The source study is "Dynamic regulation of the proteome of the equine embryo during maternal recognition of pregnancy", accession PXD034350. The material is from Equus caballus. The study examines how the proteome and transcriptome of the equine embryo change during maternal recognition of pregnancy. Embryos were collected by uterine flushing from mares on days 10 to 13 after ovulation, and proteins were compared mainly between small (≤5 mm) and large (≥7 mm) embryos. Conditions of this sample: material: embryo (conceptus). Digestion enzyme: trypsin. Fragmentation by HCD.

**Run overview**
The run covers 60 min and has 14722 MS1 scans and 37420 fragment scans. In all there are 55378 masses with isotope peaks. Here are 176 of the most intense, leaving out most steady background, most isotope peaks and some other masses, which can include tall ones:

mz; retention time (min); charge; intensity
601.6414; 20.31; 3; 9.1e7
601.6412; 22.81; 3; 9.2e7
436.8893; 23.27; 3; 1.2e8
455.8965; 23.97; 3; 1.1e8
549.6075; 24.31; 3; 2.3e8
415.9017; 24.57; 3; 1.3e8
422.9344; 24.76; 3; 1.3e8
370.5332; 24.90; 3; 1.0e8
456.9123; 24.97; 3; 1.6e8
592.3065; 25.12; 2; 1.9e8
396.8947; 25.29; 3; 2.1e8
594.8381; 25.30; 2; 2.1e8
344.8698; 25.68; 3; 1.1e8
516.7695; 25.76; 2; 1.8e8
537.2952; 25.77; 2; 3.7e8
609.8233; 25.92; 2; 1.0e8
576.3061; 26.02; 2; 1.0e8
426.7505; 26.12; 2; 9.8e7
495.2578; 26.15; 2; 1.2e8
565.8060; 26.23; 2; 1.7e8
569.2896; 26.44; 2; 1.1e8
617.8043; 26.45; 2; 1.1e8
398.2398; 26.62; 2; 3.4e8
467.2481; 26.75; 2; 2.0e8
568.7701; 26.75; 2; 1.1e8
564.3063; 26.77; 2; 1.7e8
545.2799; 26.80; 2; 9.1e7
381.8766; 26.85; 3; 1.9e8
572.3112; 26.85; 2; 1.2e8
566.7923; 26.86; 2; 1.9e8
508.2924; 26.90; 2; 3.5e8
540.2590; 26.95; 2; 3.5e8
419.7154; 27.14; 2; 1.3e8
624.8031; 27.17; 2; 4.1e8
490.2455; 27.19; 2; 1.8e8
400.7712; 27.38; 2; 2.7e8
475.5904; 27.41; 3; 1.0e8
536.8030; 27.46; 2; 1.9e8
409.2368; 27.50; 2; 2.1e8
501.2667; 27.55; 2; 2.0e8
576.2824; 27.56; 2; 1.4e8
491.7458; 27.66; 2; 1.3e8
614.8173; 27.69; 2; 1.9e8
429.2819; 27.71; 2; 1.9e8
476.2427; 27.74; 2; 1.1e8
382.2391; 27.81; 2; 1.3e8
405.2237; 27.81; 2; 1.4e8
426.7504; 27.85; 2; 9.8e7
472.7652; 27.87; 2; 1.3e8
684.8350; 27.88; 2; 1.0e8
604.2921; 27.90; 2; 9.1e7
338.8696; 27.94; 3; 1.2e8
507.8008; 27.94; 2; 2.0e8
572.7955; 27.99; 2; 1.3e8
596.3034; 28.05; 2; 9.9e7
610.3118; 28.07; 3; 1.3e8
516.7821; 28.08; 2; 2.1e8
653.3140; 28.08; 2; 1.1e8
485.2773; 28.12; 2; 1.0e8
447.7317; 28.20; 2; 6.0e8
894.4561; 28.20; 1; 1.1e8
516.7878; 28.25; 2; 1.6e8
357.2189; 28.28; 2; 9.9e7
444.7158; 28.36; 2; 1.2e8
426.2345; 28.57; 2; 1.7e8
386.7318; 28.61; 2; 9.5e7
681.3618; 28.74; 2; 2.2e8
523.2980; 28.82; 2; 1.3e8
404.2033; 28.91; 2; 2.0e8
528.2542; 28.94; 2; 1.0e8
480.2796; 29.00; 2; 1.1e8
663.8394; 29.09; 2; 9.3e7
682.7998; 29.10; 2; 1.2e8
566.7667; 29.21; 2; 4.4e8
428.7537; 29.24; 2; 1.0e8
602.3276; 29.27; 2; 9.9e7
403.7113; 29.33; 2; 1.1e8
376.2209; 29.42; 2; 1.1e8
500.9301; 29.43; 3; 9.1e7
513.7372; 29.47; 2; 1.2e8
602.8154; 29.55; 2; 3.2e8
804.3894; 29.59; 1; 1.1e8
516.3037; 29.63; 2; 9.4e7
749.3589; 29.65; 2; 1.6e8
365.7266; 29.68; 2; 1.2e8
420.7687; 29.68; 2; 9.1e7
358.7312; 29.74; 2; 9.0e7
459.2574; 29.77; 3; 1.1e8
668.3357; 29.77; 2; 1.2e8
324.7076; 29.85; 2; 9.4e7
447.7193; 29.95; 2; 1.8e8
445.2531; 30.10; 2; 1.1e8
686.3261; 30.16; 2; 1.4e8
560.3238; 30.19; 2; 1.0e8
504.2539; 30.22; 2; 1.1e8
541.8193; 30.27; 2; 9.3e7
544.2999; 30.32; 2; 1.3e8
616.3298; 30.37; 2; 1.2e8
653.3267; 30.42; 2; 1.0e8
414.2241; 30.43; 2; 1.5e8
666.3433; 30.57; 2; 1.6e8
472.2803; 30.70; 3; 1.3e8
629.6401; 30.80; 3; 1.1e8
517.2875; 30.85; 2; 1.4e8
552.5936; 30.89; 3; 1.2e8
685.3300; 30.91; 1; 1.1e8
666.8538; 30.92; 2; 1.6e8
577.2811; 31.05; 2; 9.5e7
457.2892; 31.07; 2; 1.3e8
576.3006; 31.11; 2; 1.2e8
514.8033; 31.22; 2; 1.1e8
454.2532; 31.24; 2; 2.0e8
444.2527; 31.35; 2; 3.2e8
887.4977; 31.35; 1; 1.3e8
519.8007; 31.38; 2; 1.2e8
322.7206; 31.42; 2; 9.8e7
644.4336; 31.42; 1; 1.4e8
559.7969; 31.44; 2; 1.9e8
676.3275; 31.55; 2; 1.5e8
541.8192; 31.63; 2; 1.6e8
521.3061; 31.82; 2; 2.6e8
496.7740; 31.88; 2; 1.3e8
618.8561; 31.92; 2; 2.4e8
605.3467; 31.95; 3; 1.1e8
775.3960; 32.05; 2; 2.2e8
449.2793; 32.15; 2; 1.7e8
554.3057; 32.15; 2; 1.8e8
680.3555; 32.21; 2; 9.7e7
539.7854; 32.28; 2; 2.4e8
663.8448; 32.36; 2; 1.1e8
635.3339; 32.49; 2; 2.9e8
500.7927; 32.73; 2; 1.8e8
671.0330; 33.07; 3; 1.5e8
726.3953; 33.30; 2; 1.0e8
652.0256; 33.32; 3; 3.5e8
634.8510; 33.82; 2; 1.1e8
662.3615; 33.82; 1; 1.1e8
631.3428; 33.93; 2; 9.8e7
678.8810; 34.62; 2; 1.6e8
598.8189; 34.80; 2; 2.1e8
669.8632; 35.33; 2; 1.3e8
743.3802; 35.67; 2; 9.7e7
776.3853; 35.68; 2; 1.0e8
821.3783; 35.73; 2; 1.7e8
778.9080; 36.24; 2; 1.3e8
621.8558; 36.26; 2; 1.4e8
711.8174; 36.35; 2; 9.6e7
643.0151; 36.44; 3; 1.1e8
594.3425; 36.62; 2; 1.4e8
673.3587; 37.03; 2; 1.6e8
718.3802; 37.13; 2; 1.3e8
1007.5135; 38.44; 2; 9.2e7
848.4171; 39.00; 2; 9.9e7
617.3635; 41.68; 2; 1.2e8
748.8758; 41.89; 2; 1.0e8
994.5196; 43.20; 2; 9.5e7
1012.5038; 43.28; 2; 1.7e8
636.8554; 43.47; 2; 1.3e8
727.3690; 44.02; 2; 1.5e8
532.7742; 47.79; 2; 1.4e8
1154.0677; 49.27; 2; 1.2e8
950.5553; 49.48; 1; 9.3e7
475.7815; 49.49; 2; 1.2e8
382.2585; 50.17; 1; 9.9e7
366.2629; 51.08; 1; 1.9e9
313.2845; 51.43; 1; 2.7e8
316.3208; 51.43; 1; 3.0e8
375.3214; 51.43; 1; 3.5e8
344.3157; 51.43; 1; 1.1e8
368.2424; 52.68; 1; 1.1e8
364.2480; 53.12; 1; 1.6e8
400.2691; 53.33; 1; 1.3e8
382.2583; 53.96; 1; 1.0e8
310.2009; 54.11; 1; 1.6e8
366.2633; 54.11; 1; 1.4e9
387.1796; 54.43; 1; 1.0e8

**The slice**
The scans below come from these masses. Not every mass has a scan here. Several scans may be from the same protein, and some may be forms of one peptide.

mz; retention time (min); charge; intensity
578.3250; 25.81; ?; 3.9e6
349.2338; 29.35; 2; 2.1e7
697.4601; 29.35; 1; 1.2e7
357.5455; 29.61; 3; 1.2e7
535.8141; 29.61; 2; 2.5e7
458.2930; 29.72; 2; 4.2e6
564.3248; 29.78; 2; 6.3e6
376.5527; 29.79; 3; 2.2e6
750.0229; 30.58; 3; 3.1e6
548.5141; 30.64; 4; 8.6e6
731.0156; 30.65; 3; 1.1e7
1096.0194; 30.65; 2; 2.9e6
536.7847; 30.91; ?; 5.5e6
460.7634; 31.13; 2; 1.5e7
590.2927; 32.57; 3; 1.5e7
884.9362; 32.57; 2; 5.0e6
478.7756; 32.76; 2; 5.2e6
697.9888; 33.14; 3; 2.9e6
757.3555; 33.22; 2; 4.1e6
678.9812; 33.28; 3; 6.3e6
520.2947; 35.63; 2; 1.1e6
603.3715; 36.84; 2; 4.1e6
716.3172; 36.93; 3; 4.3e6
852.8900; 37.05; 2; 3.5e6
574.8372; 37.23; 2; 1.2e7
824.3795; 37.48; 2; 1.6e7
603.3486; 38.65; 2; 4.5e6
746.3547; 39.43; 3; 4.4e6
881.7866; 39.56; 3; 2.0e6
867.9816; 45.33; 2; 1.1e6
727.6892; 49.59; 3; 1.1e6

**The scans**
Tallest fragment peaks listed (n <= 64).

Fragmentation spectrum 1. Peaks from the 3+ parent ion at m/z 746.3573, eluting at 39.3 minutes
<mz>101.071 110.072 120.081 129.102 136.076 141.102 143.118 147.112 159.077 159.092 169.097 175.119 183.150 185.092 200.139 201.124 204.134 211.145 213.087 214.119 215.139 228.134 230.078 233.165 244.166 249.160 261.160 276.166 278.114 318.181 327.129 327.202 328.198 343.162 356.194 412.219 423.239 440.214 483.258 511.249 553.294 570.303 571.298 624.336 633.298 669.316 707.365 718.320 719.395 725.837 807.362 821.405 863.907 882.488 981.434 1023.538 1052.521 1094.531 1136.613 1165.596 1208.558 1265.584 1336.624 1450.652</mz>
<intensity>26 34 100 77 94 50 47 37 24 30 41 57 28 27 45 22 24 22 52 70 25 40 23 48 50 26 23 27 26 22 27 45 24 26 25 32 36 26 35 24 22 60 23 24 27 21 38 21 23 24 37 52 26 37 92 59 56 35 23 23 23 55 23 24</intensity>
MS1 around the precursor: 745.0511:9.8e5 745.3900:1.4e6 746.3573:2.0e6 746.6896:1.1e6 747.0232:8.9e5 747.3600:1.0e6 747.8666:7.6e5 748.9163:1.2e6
Interpreted peaks: 120.081 = immonium F | 136.076 = immonium Y | 981.434 = y7 | 570.303 = y4 | 175.119 = y1 | 1265.584 = y10 | 213.087 = internal PD | 821.405 = y6 | 141.102 = a2 | 200.139 = internal NI-CO | 169.097 = b2 | 228.134 = internal NI | 707.365 = y5 | 807.362 = y13²⁺ | 423.239 = y3 | 483.258 = a6 | 1094.531 = y8 | 110.072 = immonium H | 327.129 = internal PDGG | 276.166 = y2 | 633.298 = y10²⁺ | 185.092 = internal PD-CO | 278.114 = internal YN | 863.907 = y14²⁺ | 343.162 = internal DGGL | 440.214 = internal PDGGL | 356.194 = internal AGNI | 624.336 = b7 | 511.249 = b6 | 725.837 = y12²⁺ | 1450.652 = y12 | 230.078 = internal DGG | 1208.558 = y9 | 1336.624 = y11 | 553.294 = internal PDGGLL
Candidate: APDGGLLYNAGNIC[+57.0215]NHFFTR
Match confidence: 99%

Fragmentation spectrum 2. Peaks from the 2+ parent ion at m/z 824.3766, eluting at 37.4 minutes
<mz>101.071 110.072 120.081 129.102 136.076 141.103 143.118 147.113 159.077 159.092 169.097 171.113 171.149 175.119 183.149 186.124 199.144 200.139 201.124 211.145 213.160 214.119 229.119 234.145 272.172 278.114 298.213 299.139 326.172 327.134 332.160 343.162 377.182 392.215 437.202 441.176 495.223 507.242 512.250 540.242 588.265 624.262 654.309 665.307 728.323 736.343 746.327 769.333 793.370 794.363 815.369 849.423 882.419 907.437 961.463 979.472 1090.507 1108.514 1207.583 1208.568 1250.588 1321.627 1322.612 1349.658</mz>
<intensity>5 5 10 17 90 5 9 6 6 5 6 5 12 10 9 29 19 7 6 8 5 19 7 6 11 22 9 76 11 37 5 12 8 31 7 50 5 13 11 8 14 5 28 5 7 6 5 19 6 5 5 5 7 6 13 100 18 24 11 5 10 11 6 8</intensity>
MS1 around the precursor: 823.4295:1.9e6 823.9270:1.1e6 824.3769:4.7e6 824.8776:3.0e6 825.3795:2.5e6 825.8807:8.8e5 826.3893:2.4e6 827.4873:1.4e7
Interpreted peaks: 979.472 = y9 | 136.076 = immonium Y | 299.139 = a2 | 441.176 = b3 | 327.134 = b2 | 392.215 = y4 | 186.124 = internal NV-CO | 654.309 = y6 | 1108.514 = y10 | 278.114 = internal YN | 769.333 = y7 | 214.119 = internal NV | 1090.507 = y10-H2O | 129.102 = y1-H2O | 588.265 = internal PLDFD | 507.242 = y5 | 961.463 = y9-H2O | 343.162 = internal NVE | 512.250 = a4 | 326.172 = internal VEP | 1321.627 = y12 | 1207.583 = y11 | 120.081 = immonium F | 183.149 = internal PL-CO | 540.242 = b4 | 211.145 = internal PL | 377.182 = internal YNV | 882.419 = y8 | 229.119 = internal VE | 234.145 = y2 | 159.077 = internal GT | 201.124 = internal VE-CO | 147.113 = y1 | 815.369 = prec-H2O²⁺
Candidate: YYNVEPLDFDGTSK
Match confidence: 99%

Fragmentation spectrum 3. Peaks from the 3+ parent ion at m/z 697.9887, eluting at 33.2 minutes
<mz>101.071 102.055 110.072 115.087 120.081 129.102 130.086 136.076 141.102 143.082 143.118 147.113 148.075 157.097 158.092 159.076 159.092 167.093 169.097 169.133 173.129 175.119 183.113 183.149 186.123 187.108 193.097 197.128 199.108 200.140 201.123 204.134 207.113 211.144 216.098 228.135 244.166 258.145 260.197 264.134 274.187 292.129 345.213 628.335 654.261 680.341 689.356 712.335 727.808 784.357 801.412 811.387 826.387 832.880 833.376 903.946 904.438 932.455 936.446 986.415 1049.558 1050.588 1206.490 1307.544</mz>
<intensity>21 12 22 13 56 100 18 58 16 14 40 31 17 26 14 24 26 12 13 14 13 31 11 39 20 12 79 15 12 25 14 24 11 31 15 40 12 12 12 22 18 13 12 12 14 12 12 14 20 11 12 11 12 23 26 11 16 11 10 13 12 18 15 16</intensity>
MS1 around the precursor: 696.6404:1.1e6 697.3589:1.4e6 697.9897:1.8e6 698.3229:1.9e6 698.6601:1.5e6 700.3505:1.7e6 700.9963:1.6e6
Interpreted peaks: 129.102 = a2 | 136.076 = immonium Y | 120.081 = immonium F | 228.135 = b3 | 833.376 = y13²⁺ isotope | 157.097 = b2 | 200.140 = a3 | 832.880 = y13²⁺ | 110.072 = immonium H | 727.808 = y11²⁺ | 274.187 = y2 | 1307.544 = y10 | 1206.490 = y9 | 712.335 = y5 | 986.415 = y7 | 102.055 = immonium E | 826.387 = y6 | 784.357 = y12²⁺
Candidate: GVAAEPLFTGYC[+57.0215]NH[+57.0215]EDRV
Match confidence: 30%
Other contenders: GVAAEPLFTGYC[+57.0215]NHED[+57.0215]RV [25%]; GVAAEPLFTGYC[+57.0215]NHE[+57.0215]DRV [20%]
The fragments leave the site open.

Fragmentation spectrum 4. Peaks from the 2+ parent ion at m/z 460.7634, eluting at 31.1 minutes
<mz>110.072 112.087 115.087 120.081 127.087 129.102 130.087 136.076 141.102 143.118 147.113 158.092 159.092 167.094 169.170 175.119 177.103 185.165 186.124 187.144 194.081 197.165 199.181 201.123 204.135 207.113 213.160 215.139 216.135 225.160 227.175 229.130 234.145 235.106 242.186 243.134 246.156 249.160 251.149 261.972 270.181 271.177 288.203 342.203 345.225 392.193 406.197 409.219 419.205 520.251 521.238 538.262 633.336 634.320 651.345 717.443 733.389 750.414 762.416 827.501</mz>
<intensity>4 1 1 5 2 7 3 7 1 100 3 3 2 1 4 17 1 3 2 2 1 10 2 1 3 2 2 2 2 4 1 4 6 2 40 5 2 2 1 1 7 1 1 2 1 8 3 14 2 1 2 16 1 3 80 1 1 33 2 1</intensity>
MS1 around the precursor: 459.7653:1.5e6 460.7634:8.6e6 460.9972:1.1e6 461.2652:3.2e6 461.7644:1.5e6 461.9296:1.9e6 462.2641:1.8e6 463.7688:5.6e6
Interpreted peaks: 143.118 = a1 | 651.345 = y5 | 242.186 = a2 | 750.414 = y6 | 175.119 = y1 | 538.262 = y4 | 409.219 = y3 | 392.193 = y3-NH3 | 270.181 = b2 | 136.076 = immonium Y | 243.134 = internal IE | 229.130 = y2-NH3 | 158.092 = y1-NH3 | 634.320 = y5-NH3 | 406.197 = internal IEY | 185.165 = internal VI-CO | 235.106 = internal YA | 215.139 = internal IE-CO | 521.238 = y4-NH3 | 207.113 = internal YA-CO | 342.203 = internal VIE | 246.156 = y2 | 213.160 = internal VI | 520.251 = y4-H2O | 633.336 = y5-H2O | 733.389 = y6-NH3 | 112.087 = immonium R-NH3
Candidate: [+57.0215]-IVIEYAR
Match confidence: 90%

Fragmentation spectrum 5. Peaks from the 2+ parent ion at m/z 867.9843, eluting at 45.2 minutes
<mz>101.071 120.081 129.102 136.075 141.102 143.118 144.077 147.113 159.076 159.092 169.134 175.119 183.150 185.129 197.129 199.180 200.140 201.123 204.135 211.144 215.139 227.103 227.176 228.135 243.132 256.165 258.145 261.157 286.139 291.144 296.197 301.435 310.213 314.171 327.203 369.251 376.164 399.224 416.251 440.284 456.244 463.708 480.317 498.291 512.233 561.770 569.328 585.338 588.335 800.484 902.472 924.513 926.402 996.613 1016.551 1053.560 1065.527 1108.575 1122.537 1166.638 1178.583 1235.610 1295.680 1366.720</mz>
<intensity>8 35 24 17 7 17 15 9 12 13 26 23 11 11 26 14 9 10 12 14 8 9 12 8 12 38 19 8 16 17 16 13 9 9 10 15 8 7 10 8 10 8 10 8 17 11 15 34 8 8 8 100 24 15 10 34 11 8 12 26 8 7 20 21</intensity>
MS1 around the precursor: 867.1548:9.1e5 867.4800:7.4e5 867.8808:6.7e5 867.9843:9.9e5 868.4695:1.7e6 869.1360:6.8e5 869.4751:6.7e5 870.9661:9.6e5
Interpreted peaks: 924.513 = y8 | 256.165 = b3 | 1053.560 = y9 | 585.338 = y5 | 1166.638 = y10 | 175.119 = y1 | 1366.720 = y12 | 1295.680 = y11 | 369.251 = b4 | 569.328 = b6 | 314.171 = internal LAE | 440.284 = b5
Candidate: AALLAELEPLEPEALR
Match confidence: 99%

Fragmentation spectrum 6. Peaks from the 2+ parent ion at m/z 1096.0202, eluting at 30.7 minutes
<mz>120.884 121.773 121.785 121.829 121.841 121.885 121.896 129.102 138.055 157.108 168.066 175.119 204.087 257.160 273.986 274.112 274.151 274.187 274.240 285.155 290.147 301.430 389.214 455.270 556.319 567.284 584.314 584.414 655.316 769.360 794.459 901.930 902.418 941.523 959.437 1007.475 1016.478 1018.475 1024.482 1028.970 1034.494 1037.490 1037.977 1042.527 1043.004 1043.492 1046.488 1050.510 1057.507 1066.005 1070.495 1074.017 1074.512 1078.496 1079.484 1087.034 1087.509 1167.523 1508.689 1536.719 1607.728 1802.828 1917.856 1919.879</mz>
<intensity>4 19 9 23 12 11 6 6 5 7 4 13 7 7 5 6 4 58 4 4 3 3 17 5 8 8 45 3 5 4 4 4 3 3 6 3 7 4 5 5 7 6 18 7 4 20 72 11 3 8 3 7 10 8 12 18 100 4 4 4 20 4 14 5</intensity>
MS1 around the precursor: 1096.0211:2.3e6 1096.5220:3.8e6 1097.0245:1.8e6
Interpreted peaks: 1087.509 = prec-NH3²⁺ | 274.187 = y2 | 584.314 = b6 | 1607.728 = y13 | 389.214 = y3 | 1917.856 = b17 | 556.319 = a6 | 567.284 = b6-NH3 | 257.160 = y2-NH3 | 1037.490 = b18²⁺ | 959.437 = b17²⁺ | 655.316 = y5 | 1028.970 = b18-NH3²⁺ | 455.270 = b5 | 1536.719 = b14 | 1802.828 = b16 | 769.360 = y6 | 901.930 = b16²⁺ | 794.459 = b8 | 941.523 = b9
Candidate: RGVAAEPLFTGYC[+57.0215]NHEDRV
Match confidence: 99%

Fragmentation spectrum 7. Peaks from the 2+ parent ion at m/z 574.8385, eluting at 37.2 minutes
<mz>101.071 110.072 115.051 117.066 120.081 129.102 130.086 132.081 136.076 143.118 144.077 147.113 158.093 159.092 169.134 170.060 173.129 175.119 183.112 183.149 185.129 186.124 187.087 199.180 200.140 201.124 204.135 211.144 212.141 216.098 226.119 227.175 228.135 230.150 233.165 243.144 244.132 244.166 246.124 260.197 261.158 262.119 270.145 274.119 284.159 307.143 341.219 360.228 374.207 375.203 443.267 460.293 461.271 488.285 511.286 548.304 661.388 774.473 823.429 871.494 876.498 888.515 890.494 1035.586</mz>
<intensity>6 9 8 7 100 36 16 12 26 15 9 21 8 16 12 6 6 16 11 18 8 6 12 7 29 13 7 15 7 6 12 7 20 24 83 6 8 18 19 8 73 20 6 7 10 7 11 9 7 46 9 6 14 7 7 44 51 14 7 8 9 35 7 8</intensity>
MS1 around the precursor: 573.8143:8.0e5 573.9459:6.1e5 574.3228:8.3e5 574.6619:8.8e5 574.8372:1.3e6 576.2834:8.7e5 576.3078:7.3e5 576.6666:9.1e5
Interpreted peaks: 120.081 = immonium F | 233.165 = a2 | 261.158 = b2 | 661.388 = y6 | 375.203 = b3 | 548.304 = y5 | 129.102 = y1-H2O | 888.515 = b8 | 200.140 = internal NI-CO | 147.113 = y1 | 228.135 = internal NI | 262.119 = internal FN | 130.086 = y1-NH3 | 461.271 = y4 | 774.473 = y7 | 201.124 = internal IS | 341.219 = internal NII | 183.112 = internal IS-H2O | 360.228 = y3 | 1035.586 = y9 | 871.494 = b8-NH3 | 244.132 = y2-NH3 | 227.175 = internal II | 488.285 = b4 | 199.180 = internal II-CO | 243.144 = y2-H2O | 460.293 = a4 | 173.129 = internal IS-CO
Candidate: LFNIISTVNK
Match confidence: 99%

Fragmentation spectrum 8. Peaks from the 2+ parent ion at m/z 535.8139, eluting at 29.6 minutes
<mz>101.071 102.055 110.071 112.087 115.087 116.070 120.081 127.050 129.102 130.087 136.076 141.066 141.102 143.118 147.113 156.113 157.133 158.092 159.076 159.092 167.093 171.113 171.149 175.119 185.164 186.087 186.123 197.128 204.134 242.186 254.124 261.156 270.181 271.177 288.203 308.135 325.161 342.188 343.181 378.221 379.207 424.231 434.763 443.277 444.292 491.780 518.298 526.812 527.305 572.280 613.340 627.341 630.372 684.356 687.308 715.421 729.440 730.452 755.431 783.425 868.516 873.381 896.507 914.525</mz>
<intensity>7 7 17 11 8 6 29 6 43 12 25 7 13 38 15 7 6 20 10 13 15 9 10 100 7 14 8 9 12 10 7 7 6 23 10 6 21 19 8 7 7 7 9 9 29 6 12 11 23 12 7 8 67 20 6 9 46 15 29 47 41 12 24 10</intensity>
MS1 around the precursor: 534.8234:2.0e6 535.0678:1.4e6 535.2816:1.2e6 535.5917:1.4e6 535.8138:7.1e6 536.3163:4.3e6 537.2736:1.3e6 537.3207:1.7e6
Interpreted peaks: 175.119 = y1 | 630.372 = y5 | 783.425 = b7 | 729.440 = y6 | 868.516 = y7-NH3 | 755.431 = a7 | 444.292 = y4 | 896.507 = b8 | 527.305 = prec-NH3²⁺ | 271.177 = y2-NH3 | 325.161 = b3-NH3 | 684.356 = b6 | 158.092 = a2 | 342.188 = b3 | 186.087 = b2 | 159.092 = immonium W | 526.812 = prec-H2O²⁺ | 112.087 = immonium R-NH3 | 288.203 = y2 | 443.277 = y7²⁺ | 434.763 = y7-NH3²⁺ | 627.341 = b5 | 424.231 = b4-NH3 | 613.340 = y5-NH3 | 491.780 = y8-NH3²⁺ | 270.181 = internal GVL
Candidate: ANRVWGVLR
Match confidence: 99%

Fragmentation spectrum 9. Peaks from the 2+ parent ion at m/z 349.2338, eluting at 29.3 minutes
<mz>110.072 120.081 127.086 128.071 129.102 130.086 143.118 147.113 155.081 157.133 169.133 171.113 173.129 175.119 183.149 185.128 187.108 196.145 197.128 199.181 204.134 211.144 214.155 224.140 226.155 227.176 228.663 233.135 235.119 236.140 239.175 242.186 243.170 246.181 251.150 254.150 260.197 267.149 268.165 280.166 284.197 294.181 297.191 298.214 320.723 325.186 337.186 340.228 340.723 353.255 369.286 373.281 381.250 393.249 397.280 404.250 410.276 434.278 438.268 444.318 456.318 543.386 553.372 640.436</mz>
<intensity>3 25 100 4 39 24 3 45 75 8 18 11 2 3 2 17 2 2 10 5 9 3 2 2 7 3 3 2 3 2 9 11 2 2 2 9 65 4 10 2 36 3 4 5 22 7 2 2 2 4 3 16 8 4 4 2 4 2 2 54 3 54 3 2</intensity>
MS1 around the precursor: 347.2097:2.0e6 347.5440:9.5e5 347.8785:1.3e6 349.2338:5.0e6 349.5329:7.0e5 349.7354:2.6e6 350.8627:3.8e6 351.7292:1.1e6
Interpreted peaks: 127.086 = a2 | 155.081 = b2 | 260.197 = y2 | 444.318 = y4 | 543.386 = y5 | 147.113 = y1 | 129.102 = y1-H2O | 284.197 = internal VAI | 130.086 = y1-NH3 | 320.723 = y6²⁺ | 169.133 = internal PV-CO | 185.128 = internal AI | 373.281 = y3 | 171.113 = internal VA | 242.186 = y2-H2O | 268.165 = internal PVA | 197.128 = internal PV | 254.150 = b3 | 157.133 = internal AI-CO | 381.250 = internal PVAI | 226.155 = a3 | 325.186 = b4 | 199.181 = internal IL-CO | 298.214 = internal AIL | 397.280 = internal VAIL | 410.276 = a5 | 297.191 = a4 | 143.118 = internal VA-CO | 227.176 = internal IL | 438.268 = b5 | 236.140 = b3-H2O | 640.436 = y6 | 340.228 = prec-H2O²⁺ | 243.170 = y2-NH3 | 340.723 = prec-NH3²⁺
Candidate: GPVAILK
Match confidence: 99%

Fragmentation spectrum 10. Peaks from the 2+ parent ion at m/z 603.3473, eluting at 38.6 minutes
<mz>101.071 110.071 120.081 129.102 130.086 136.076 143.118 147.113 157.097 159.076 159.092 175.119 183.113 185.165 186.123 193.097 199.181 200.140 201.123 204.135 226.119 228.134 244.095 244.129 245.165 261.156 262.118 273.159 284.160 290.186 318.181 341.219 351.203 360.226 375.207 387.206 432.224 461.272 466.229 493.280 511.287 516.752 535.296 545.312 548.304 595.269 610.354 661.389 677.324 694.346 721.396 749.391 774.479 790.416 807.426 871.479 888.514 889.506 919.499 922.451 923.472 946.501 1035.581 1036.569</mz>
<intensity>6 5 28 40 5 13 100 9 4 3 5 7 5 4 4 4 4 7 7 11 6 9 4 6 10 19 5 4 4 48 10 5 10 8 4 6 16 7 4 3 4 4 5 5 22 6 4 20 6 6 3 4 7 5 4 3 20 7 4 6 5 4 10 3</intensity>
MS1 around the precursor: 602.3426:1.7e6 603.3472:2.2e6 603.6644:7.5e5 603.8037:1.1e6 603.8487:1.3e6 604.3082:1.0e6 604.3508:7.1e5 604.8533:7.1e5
Against scan 7, this peptide measures about 57.02 Da heavier. Shared peaks include that scan's y1, y3, y4, y5, y6, y7 and y9. Moved by the same mass: that scan's b2 to 318.181, b3 to 432.224, b4 to 545.312.
Interpreted peaks: 143.118 = a1 | 290.186 = a2 | 129.102 = y1-H2O | 120.081 = immonium F | 548.304 = y5 | 888.514 = y8 | 661.389 = y6 | 261.156 = y2 | 432.224 = b3 | 1035.581 = y9 | 318.181 = b2 | 228.134 = internal NI | 147.113 = y1 | 360.226 = y3 | 201.123 = internal IS | 200.140 = internal NI-CO | 461.272 = y4 | 774.479 = y7 | 244.129 = y2-NH3 | 130.086 = y1-NH3 | 341.219 = internal NII | 183.113 = internal IS-H2O | 262.118 = internal FN | 545.312 = b4
Candidate: [+57.0215]-LFNIISTVNK
Match confidence: 85%

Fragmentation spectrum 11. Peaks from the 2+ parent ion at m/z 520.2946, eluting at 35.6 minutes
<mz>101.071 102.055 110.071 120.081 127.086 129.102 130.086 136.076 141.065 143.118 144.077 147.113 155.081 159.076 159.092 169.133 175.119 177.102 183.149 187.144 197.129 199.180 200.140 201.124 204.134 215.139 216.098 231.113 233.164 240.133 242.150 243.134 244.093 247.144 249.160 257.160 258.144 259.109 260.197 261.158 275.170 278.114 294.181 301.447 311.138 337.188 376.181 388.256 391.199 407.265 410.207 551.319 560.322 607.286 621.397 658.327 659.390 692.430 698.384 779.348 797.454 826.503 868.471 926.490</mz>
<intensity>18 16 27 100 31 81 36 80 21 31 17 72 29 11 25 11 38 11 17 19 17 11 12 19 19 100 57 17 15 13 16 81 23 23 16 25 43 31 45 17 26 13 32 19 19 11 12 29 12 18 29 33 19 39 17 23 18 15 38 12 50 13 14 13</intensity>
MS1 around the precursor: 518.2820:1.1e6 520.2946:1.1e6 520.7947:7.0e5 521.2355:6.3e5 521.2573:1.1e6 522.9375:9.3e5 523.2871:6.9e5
Interpreted peaks: 215.139 = a2 | 120.081 = immonium F | 243.134 = b2 | 129.102 = y1-H2O | 136.076 = immonium Y | 147.113 = y1 | 797.454 = y6 | 258.144 = y2-NH3 | 698.384 = y5 | 130.086 = y1-NH3 | 551.319 = y4 | 410.207 = internal VFY | 388.256 = y3 | 275.170 = y2 | 257.160 = y2-H2O | 101.071 = immonium Q | 102.055 = immonium E | 926.490 = y7
Candidate: LEVFYIQK
Match confidence: 99%

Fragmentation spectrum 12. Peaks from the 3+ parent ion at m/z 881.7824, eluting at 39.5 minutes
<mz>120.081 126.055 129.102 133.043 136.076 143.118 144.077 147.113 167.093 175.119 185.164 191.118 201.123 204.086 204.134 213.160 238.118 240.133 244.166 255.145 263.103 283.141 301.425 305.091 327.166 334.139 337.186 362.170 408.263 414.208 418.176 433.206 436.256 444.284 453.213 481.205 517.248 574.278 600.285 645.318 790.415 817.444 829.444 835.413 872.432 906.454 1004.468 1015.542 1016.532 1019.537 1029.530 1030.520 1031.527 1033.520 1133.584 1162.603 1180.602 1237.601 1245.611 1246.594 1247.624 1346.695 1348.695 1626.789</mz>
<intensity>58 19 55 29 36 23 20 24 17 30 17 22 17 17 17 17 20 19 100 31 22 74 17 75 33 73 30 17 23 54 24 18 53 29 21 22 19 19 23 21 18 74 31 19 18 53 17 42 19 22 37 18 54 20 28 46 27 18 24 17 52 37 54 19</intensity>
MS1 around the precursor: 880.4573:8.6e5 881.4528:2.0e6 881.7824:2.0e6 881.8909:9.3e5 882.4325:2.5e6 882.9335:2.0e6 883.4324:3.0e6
Interpreted peaks: 817.444 = y7 | 334.139 = b3 | 120.081 = immonium F | 129.102 = y1-H2O | 1031.527 = y19²⁺ | 436.256 = internal PPAAV | 1015.542 = b10 | 1029.530 = y9 | 337.186 = internal PPAA | 444.284 = y4 | 147.113 = y1 | 191.118 = a2 | 481.205 = b4 | 453.213 = a4 | 240.133 = internal PAA | 1626.789 = y14 | 362.170 = internal DFV
Candidate: AFDFVPPAAVPEQKDPDPEFPTVK at M+2
Match confidence: 90%

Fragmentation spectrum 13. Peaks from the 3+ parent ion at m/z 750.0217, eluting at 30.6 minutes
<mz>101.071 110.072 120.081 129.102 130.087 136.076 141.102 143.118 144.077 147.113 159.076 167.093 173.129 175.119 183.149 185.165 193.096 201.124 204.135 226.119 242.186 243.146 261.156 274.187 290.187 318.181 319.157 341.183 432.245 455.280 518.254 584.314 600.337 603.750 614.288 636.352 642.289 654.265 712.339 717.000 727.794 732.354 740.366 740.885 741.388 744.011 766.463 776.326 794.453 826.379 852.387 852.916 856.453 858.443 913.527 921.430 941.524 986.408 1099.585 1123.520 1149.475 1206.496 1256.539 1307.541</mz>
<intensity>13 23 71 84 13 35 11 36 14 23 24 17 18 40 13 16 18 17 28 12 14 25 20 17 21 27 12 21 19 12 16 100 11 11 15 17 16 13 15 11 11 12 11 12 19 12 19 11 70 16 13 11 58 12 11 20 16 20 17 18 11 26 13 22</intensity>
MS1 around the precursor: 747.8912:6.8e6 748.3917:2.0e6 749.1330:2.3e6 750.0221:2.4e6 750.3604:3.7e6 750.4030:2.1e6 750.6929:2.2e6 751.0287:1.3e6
Against scan 6, the neutral mass is about 57.02 Da heavier. Shared peaks include that scan's b6, b8, b9 and y2. Moved by the same mass: scan 6's y5 to 712.339, y6 to 826.379.
Interpreted peaks: 584.314 = b6 | 120.081 = immonium F | 794.453 = b8 | 136.076 = immonium Y | 1206.496 = y9 | 159.076 = internal TG | 110.072 = immonium H | 1307.541 = y10 | 341.183 = b7²⁺ | 986.408 = y7 | 921.430 = b16-H2O²⁺ | 274.187 = y2 | 1099.585 = b11 | 826.379 = y6 | 518.254 = y4 | 941.524 = b9 | 712.339 = y5 | 654.265 = y10²⁺ | 744.011 = prec-H2O³⁺ | 603.750 = y9²⁺ | 913.527 = a9 | 1149.475 = y8
Candidate: RGVAAEPLFTGYC[+57.0215]NH[+57.0215]EDRV
Match confidence: 85%

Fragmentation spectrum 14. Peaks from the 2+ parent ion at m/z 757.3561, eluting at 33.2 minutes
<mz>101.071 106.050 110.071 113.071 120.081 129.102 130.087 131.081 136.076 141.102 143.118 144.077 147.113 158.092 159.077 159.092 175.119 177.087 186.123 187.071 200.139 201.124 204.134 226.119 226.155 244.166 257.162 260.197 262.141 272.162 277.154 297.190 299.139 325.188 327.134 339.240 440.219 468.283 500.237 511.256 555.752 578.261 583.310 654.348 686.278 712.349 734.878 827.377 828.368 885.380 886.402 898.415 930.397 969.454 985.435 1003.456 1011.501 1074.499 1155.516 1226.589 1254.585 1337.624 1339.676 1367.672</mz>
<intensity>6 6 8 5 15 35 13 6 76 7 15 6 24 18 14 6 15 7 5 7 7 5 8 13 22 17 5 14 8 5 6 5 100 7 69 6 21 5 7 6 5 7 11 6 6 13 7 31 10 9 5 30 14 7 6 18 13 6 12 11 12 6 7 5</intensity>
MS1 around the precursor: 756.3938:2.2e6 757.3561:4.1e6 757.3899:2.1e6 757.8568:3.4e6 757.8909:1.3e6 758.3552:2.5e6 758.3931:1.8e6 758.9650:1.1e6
Interpreted peaks: 299.139 = a2 | 136.076 = immonium Y | 327.134 = b2 | 440.219 = b3 | 1003.456 = y9 | 159.077 = y2-H2O | 712.349 = internal PKIEDE | 583.310 = internal PKIED | 177.087 = y2 | 1337.624 = b11 | 106.050 = y1 | 1074.499 = y10 | 339.240 = internal PKI | 511.256 = b4 | 468.283 = internal PKIE | 297.190 = internal APK
Candidate: YYLAPKIEDEDAS
Match confidence: 90%

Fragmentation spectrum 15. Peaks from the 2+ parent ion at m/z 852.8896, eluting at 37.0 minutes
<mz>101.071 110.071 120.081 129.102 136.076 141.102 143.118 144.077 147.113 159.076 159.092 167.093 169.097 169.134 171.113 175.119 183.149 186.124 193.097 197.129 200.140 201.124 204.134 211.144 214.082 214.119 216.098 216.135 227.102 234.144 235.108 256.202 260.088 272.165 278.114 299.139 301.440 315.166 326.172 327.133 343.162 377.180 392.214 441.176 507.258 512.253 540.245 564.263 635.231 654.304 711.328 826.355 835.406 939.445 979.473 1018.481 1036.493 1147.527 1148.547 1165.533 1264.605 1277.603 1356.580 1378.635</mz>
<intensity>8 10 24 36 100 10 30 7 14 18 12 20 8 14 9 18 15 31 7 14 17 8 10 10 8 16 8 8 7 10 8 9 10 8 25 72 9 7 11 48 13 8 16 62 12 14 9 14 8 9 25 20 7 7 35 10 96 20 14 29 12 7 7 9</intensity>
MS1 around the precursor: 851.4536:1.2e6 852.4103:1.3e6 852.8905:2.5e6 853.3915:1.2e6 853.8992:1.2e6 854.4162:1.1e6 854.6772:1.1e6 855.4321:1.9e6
Compared with scan 2, the neutral mass is about 57.03 Da heavier. The peaks in common include scan 2's b2, b3, b4, y1, y2 and y4. Moved by the same mass: scan 2's y5 to 564.263, y6 to 711.328, y7 to 826.355, y8 to 939.445, y9 to 1036.493.
Interpreted peaks: 136.076 = immonium Y | 1036.493 = y9 | 299.139 = a2 | 441.176 = b3 | 327.133 = b2 | 129.102 = y1-H2O | 186.124 = internal NV-CO | 1165.533 = y10 | 711.328 = y6 | 278.114 = internal YN | 120.081 = immonium F | 826.355 = y7 | 1147.527 = y10-H2O | 159.076 = internal GT | 214.119 = internal NV | 392.214 = y4 | 183.149 = internal PL-CO | 564.263 = y5 | 147.113 = y1 | 512.253 = a4 | 343.162 = internal NVE | 1264.605 = y11 | 326.172 = internal VEP | 234.144 = y2 | 211.144 = internal PL | 1018.481 = y9-H2O | 1378.635 = y12 | 540.245 = b4 | 377.180 = internal YNV | 216.135 = y2-H2O | 939.445 = y8 | 227.102 = internal EP
Candidate: YYNVEPLDFD[+57.0215]GTSK
Match confidence: 75%

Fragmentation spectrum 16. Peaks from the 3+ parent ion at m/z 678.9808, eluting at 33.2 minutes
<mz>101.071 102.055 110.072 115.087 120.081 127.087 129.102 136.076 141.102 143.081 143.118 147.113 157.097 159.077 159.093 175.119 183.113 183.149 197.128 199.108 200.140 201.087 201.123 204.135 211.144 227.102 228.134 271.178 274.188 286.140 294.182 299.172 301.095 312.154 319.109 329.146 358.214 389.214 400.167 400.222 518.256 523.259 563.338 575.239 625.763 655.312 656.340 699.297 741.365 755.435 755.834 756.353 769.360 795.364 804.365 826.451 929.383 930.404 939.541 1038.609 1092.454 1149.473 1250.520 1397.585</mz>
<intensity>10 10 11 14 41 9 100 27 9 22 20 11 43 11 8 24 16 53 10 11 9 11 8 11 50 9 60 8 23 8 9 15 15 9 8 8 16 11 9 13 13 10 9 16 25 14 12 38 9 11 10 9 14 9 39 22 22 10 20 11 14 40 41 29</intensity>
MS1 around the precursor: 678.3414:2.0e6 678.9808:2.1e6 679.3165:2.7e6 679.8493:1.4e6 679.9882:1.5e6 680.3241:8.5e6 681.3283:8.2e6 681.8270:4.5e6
Relative to scan 6, the neutral mass is about 156.11 Da lighter. Shared peaks include scan 6's y2, y3, y5 and y6. Moved by the same mass: scan 6's b5 to 299.172 (b4 here).
Interpreted peaks: 129.102 = a2 | 228.134 = b3 | 183.149 = internal PL-CO | 211.144 = internal PL | 157.097 = b2 | 1250.520 = y10 | 120.081 = immonium F | 1149.473 = y9 | 804.365 = y13²⁺ | 699.297 = y11²⁺ | 1397.585 = y11 | 136.076 = immonium Y | 625.763 = y10²⁺ | 274.188 = y2 | 143.081 = internal AA | 929.383 = y7 | 358.214 = internal PLF | 575.239 = y9²⁺ | 299.172 = b4 | 115.087 = internal AA-CO | 1092.454 = y8 | 769.360 = y6 | 655.312 = y5 | 518.256 = y4 | 389.214 = y3 | 159.077 = internal TG | 201.087 = internal AE | 199.108 = internal EP-CO | 110.072 = immonium H | 102.055 = immonium E | 755.834 = y12²⁺ | 795.364 = y13-H2O²⁺ | 227.102 = internal EP | 200.140 = a3 | 271.178 = a4
Candidate: GVAAEPLFTGYC[+57.0215]NHEDRV
Match confidence: 99%

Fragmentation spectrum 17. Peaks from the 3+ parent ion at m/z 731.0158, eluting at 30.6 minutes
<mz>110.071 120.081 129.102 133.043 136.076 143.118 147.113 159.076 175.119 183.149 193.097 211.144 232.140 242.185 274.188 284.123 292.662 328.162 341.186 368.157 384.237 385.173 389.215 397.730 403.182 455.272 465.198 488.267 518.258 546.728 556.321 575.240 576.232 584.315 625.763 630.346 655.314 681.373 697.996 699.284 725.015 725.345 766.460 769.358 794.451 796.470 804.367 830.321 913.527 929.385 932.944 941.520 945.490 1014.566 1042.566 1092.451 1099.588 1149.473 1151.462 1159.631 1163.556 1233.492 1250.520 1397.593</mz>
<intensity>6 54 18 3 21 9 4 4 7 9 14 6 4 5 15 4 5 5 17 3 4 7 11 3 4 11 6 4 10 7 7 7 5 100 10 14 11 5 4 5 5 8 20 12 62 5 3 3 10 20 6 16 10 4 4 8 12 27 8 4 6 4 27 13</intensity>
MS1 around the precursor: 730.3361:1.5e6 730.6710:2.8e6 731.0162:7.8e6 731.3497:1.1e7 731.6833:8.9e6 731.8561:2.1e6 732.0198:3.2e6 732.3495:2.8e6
The same neutral mass as scan 6, in a different charge state and at about the same time. The peaks in common include scan 6's b5, b6, b8, b9, y2, y3, y5 and y6.
Interpreted peaks: 584.315 = b6 | 794.451 = b8 | 120.081 = immonium F | 1250.520 = y10 | 1149.473 = y9 | 136.076 = immonium Y | 929.385 = y7 | 766.460 = a8 | 341.186 = b7²⁺ | 941.520 = b9 | 274.188 = y2 | 1397.593 = y11 | 769.358 = y6 | 1099.588 = b11 | 455.272 = b5 | 389.215 = y3 | 655.314 = y5 | 913.527 = a9 | 625.763 = y10²⁺ | 518.258 = y4 | 183.149 = internal PL-CO | 1092.451 = y8 | 725.345 = prec-NH3³⁺ | 575.240 = y9²⁺ | 556.321 = a6 | 546.728 = y8²⁺ | 110.071 = immonium H | 465.198 = y7²⁺ | 211.144 = internal PL | 328.162 = y5²⁺ | 681.373 = b7 | 725.015 = prec-H2O³⁺ | 292.662 = b6²⁺ | 1042.566 = b10 | 1233.492 = y10-NH3 | 159.076 = internal TG | 384.237 = b4 | 1014.566 = a10 | 133.043 = immonium C(cam) | 804.367 = y13²⁺ | 397.730 = b8²⁺
Candidate: RGVAAEPLFTGYC[+57.0215]NHEDRV
Match confidence: 99%

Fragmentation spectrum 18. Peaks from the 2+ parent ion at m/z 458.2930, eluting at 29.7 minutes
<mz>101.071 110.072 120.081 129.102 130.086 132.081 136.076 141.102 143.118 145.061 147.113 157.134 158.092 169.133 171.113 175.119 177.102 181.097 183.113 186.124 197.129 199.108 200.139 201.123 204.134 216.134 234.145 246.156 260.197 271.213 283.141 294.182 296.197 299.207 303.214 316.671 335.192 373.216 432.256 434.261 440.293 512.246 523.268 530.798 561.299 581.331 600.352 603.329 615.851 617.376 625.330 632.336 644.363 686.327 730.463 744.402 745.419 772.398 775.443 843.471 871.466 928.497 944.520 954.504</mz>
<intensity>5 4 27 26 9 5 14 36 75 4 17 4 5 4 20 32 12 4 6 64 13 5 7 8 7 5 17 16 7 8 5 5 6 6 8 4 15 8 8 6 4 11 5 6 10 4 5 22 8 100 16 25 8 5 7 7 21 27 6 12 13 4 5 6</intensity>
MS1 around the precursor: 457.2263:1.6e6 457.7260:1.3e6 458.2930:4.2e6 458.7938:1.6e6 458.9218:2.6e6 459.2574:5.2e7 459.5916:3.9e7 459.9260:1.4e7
Interpreted peaks: 617.376 = y5 | 175.119 = y1 | 120.081 = immonium F | 271.213 = a2 | 730.463 = y6 | 299.207 = b2 | 296.197 = internal PVV | 600.352 = y5-NH3 | 158.092 = y1-NH3
Candidate: K[+57.0215]IPVVFR
Match confidence: 50%
Other contenders: [+57.0215]-KIPVVFR [20%]
The fragments leave the site open.

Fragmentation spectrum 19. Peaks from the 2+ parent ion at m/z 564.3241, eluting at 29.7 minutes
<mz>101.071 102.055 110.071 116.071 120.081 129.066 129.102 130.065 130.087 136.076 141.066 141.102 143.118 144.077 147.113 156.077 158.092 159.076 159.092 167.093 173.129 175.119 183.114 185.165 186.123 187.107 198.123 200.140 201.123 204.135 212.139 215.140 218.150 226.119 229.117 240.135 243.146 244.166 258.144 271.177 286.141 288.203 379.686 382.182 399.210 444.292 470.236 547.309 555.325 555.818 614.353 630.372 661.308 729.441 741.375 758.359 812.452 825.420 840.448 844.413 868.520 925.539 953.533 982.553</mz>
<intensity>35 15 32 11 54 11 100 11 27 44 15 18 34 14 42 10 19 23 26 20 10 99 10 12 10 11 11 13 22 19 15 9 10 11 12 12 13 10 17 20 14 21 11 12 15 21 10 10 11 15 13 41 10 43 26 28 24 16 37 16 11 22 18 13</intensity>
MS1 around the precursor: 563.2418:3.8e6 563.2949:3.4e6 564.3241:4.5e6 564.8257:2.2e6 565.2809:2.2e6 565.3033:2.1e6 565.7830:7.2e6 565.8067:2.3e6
Relative to scan 8, the neutral mass is about 57.02 Da heavier. The peaks in common include that scan's y1, y2, y4, y5 and y6. Moved by the same mass: scan 8's b3 to 399.210, b6 to 741.375, b7 to 840.448, b8 to 953.533.
Interpreted peaks: 175.119 = y1 | 729.441 = y6 | 630.372 = y5 | 840.448 = b7 | 101.071 = a1 | 159.092 = immonium W | 741.375 = b6 | 812.452 = a7 | 925.539 = a8 | 288.203 = y2 | 444.292 = y4 | 271.177 = y2-NH3 | 158.092 = y1-NH3 | 953.533 = b8 | 399.210 = b3 | 982.553 = y8-NH3 | 382.182 = b3-NH3 | 555.325 = prec-H2O²⁺ | 129.066 = b1 | 868.520 = y7-NH3
Candidate: [+57.0215]-ANRVWGVLR
Match confidence: 85%

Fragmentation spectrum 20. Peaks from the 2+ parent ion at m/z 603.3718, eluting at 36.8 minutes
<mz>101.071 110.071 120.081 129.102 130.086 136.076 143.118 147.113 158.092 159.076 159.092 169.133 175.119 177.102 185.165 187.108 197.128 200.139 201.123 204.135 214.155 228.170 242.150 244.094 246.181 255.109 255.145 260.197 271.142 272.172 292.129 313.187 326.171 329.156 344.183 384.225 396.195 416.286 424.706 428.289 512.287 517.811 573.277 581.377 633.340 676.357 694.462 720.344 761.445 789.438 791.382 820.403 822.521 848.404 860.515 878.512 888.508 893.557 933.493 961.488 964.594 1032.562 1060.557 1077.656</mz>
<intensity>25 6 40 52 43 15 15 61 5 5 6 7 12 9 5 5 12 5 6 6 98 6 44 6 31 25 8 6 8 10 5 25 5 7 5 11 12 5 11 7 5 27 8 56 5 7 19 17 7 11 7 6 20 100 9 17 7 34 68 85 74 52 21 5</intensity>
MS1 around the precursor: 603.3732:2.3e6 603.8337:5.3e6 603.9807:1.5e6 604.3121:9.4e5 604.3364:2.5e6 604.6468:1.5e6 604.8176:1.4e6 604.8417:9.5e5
Interpreted peaks: 214.155 = a2 | 964.594 = y9 | 581.377 = y5 | 242.150 = b2 | 893.557 = y8 | 313.187 = b3 | 101.071 = a1 | 822.521 = y7 | 694.462 = y6 | 175.119 = y1 | 384.225 = b4 | 272.172 = y2 | 255.145 = y2-NH3 | 271.142 = internal AAQ | 512.287 = b5 | 158.092 = y1-NH3
Candidate: [+57.0215]-ALAAQLPVLPR
Match confidence: 65%

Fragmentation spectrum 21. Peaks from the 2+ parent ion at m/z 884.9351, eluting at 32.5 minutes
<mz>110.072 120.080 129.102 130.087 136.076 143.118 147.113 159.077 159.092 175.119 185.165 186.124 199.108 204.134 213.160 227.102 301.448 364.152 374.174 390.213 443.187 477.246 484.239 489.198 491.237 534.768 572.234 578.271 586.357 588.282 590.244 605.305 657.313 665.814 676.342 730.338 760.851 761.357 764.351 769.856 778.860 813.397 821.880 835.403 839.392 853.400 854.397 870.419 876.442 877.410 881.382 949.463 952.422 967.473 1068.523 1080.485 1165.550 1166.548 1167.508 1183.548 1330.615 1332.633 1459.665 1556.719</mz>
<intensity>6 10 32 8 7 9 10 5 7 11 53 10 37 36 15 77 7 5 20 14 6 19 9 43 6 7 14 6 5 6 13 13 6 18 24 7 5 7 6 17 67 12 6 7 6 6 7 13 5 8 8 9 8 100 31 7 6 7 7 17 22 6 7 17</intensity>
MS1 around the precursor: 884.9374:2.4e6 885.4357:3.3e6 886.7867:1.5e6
Interpreted peaks: 967.473 = y9 | 227.102 = internal PE | 778.860 = y14²⁺ | 185.165 = a2 | 489.198 = internal PEFD | 199.108 = internal TP | 204.134 = y2 | 129.102 = y1-H2O | 1068.523 = y10 | 676.342 = y6 | 1330.615 = y12 | 374.174 = internal PEF | 477.246 = y4 | 665.814 = y12²⁺ | 1183.548 = y11 | 1556.719 = y14 | 769.856 = y14-H2O²⁺ | 213.160 = b2 | 390.213 = y3 | 605.305 = y5 | 870.419 = y8 | 590.244 = internal PEFDT | 813.397 = y7 | 186.124 = y2-H2O | 120.080 = immonium F | 147.113 = y1 | 949.463 = y9-H2O | 484.239 = y9²⁺ | 130.087 = y1-NH3 | 835.403 = y15²⁺ | 159.092 = immonium W | 730.338 = y13²⁺ | 534.768 = y10²⁺ | 1459.665 = y13 | 110.072 = immonium H | 588.282 = y5-NH3 | 578.271 = internal PGHAQS | 491.237 = internal PGHAQ | 853.400 = y8-NH3 | 364.152 = internal FDT
Candidate: VIPEFDTPGHAQSWGK
Match confidence: 99%

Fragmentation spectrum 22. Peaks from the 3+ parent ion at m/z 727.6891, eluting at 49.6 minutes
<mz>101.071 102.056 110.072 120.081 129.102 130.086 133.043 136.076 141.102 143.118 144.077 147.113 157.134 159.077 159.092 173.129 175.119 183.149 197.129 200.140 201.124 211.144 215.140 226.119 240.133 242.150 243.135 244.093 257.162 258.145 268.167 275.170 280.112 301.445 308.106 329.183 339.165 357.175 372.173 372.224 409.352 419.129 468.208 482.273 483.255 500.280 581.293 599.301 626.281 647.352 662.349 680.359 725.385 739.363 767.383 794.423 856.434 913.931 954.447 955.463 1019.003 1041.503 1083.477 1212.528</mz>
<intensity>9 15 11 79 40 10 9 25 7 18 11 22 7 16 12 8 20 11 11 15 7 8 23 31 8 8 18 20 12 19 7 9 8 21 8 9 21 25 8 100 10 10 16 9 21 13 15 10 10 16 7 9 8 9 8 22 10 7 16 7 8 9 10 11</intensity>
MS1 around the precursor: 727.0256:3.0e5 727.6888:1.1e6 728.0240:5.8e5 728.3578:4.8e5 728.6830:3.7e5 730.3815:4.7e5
Interpreted peaks: 372.224 = y3 | 120.081 = immonium F | 129.102 = y1-H2O | 226.119 = internal QP | 357.175 = b3 | 215.140 = a2 | 147.113 = y1 | 794.423 = y6 | 483.255 = y4-NH3 | 339.165 = b3-H2O | 244.093 = internal NE | 258.145 = y2-NH3 | 243.135 = b2 | 468.208 = b4-H2O | 647.352 = y5 | 954.447 = y7 | 159.077 = internal SA | 102.056 = a1 | 581.293 = b5-H2O | 500.280 = y4 | 257.162 = y2-H2O | 1212.528 = y9 | 599.301 = b5 | 856.434 = b8 | 130.086 = y1-NH3 | 1083.477 = y8 | 680.359 = b6-H2O | 133.043 = immonium C(cam) | 329.183 = a3 | 482.273 = y4-H2O | 101.071 = immonium Q | 275.170 = y2 | 308.106 = internal C[+57.0215]F | 767.383 = b7-H2O | 280.112 = internal C[+57.0215]F-CO | 372.173 = internal IEE
Candidate: ELNELVSAIEEC[+57.0215]FFQPQK
Match confidence: 99%

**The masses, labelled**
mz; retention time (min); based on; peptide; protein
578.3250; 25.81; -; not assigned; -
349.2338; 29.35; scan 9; GPVAILK; HEXB
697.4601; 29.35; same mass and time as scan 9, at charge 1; GPVAILK; HEXB
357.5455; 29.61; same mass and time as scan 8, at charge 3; ANRVWGVLR; HEXB
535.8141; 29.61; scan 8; ANRVWGVLR; HEXB
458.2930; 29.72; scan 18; K[+57.0215]IPVVFR (only a guess); ESD, if the peptide is right
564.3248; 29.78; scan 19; [+57.0215]-ANRVWGVLR; HEXB
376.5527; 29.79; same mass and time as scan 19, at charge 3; [+57.0215]-ANRVWGVLR; HEXB
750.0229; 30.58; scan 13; RGVAAEPLFTGYC[+57.0215]NH[+57.0215]EDRV; HEXB
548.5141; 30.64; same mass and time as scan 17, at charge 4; RGVAAEPLFTGYC[+57.0215]NHEDRV; HEXB
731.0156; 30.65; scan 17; RGVAAEPLFTGYC[+57.0215]NHEDRV; HEXB
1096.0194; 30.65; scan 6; RGVAAEPLFTGYC[+57.0215]NHEDRV; HEXB
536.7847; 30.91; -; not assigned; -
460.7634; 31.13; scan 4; [+57.0215]-IVIEYAR; HEXB
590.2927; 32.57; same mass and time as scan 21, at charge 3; VIPEFDTPGHAQSWGK; HEXB
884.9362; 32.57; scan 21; VIPEFDTPGHAQSWGK; HEXB
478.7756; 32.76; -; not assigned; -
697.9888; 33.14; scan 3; GVAAEPLFTGYC[+57.0215]NH[+57.0215]EDRV (only a guess); HEXB, if the peptide is right
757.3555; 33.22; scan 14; YYLAPKIEDEDAS; PCNA
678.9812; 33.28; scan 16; GVAAEPLFTGYC[+57.0215]NHEDRV; HEXB
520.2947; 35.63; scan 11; LEVFYIQK; HEXB
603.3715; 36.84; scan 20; [+57.0215]-ALAAQLPVLPR (uncertain); FAHD2A, if the peptide is right
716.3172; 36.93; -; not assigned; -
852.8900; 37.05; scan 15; YYNVEPLDFD[+57.0215]GTSK (uncertain); HEXB, if the peptide is right
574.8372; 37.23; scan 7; LFNIISTVNK; HEXB
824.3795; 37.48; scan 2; YYNVEPLDFDGTSK; HEXB
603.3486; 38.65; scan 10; [+57.0215]-LFNIISTVNK; HEXB
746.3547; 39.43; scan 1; APDGGLLYNAGNIC[+57.0215]NHFFTR; UAP1L1
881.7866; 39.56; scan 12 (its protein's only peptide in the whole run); AFDFVPPAAVPEQKDPDPEFPTVK at M+2; PGM2 (rests on one peptide)
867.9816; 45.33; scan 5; AALLAELEPLEPEALR; UAP1L1
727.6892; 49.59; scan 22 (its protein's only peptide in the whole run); ELNELVSAIEEC[+57.0215]FFQPQK; PGM2 (rests on one peptide)

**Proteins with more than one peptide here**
- Scans 1 and 5: 2 peptides of UDP-N-acetylhexosamine pyrophosphorylase-like protein 1 (UAP1L1, A0A3Q2GW03). These scans cover residues 32-47 and 319-338 of its 504 residues.
- Scans 2, 4, 6, 7, 8, 9, 10, 11, 13, 16, 17, 19 and 21: 9 peptides of Beta-hexosaminidase (HEXB, F6VE62). These scans cover residues 136-151, 254-260, 266-281, 364-381, 444-457 and 520-538 of its 538 residues. Scans 3 and 15 may belong here too.
- Scans 12 and 22: 2 peptides of Phosphoglucomutase 2 (PGM2, A0A3Q2GWI8). These scans cover residues 276-299 and 594-611 of its 619 residues.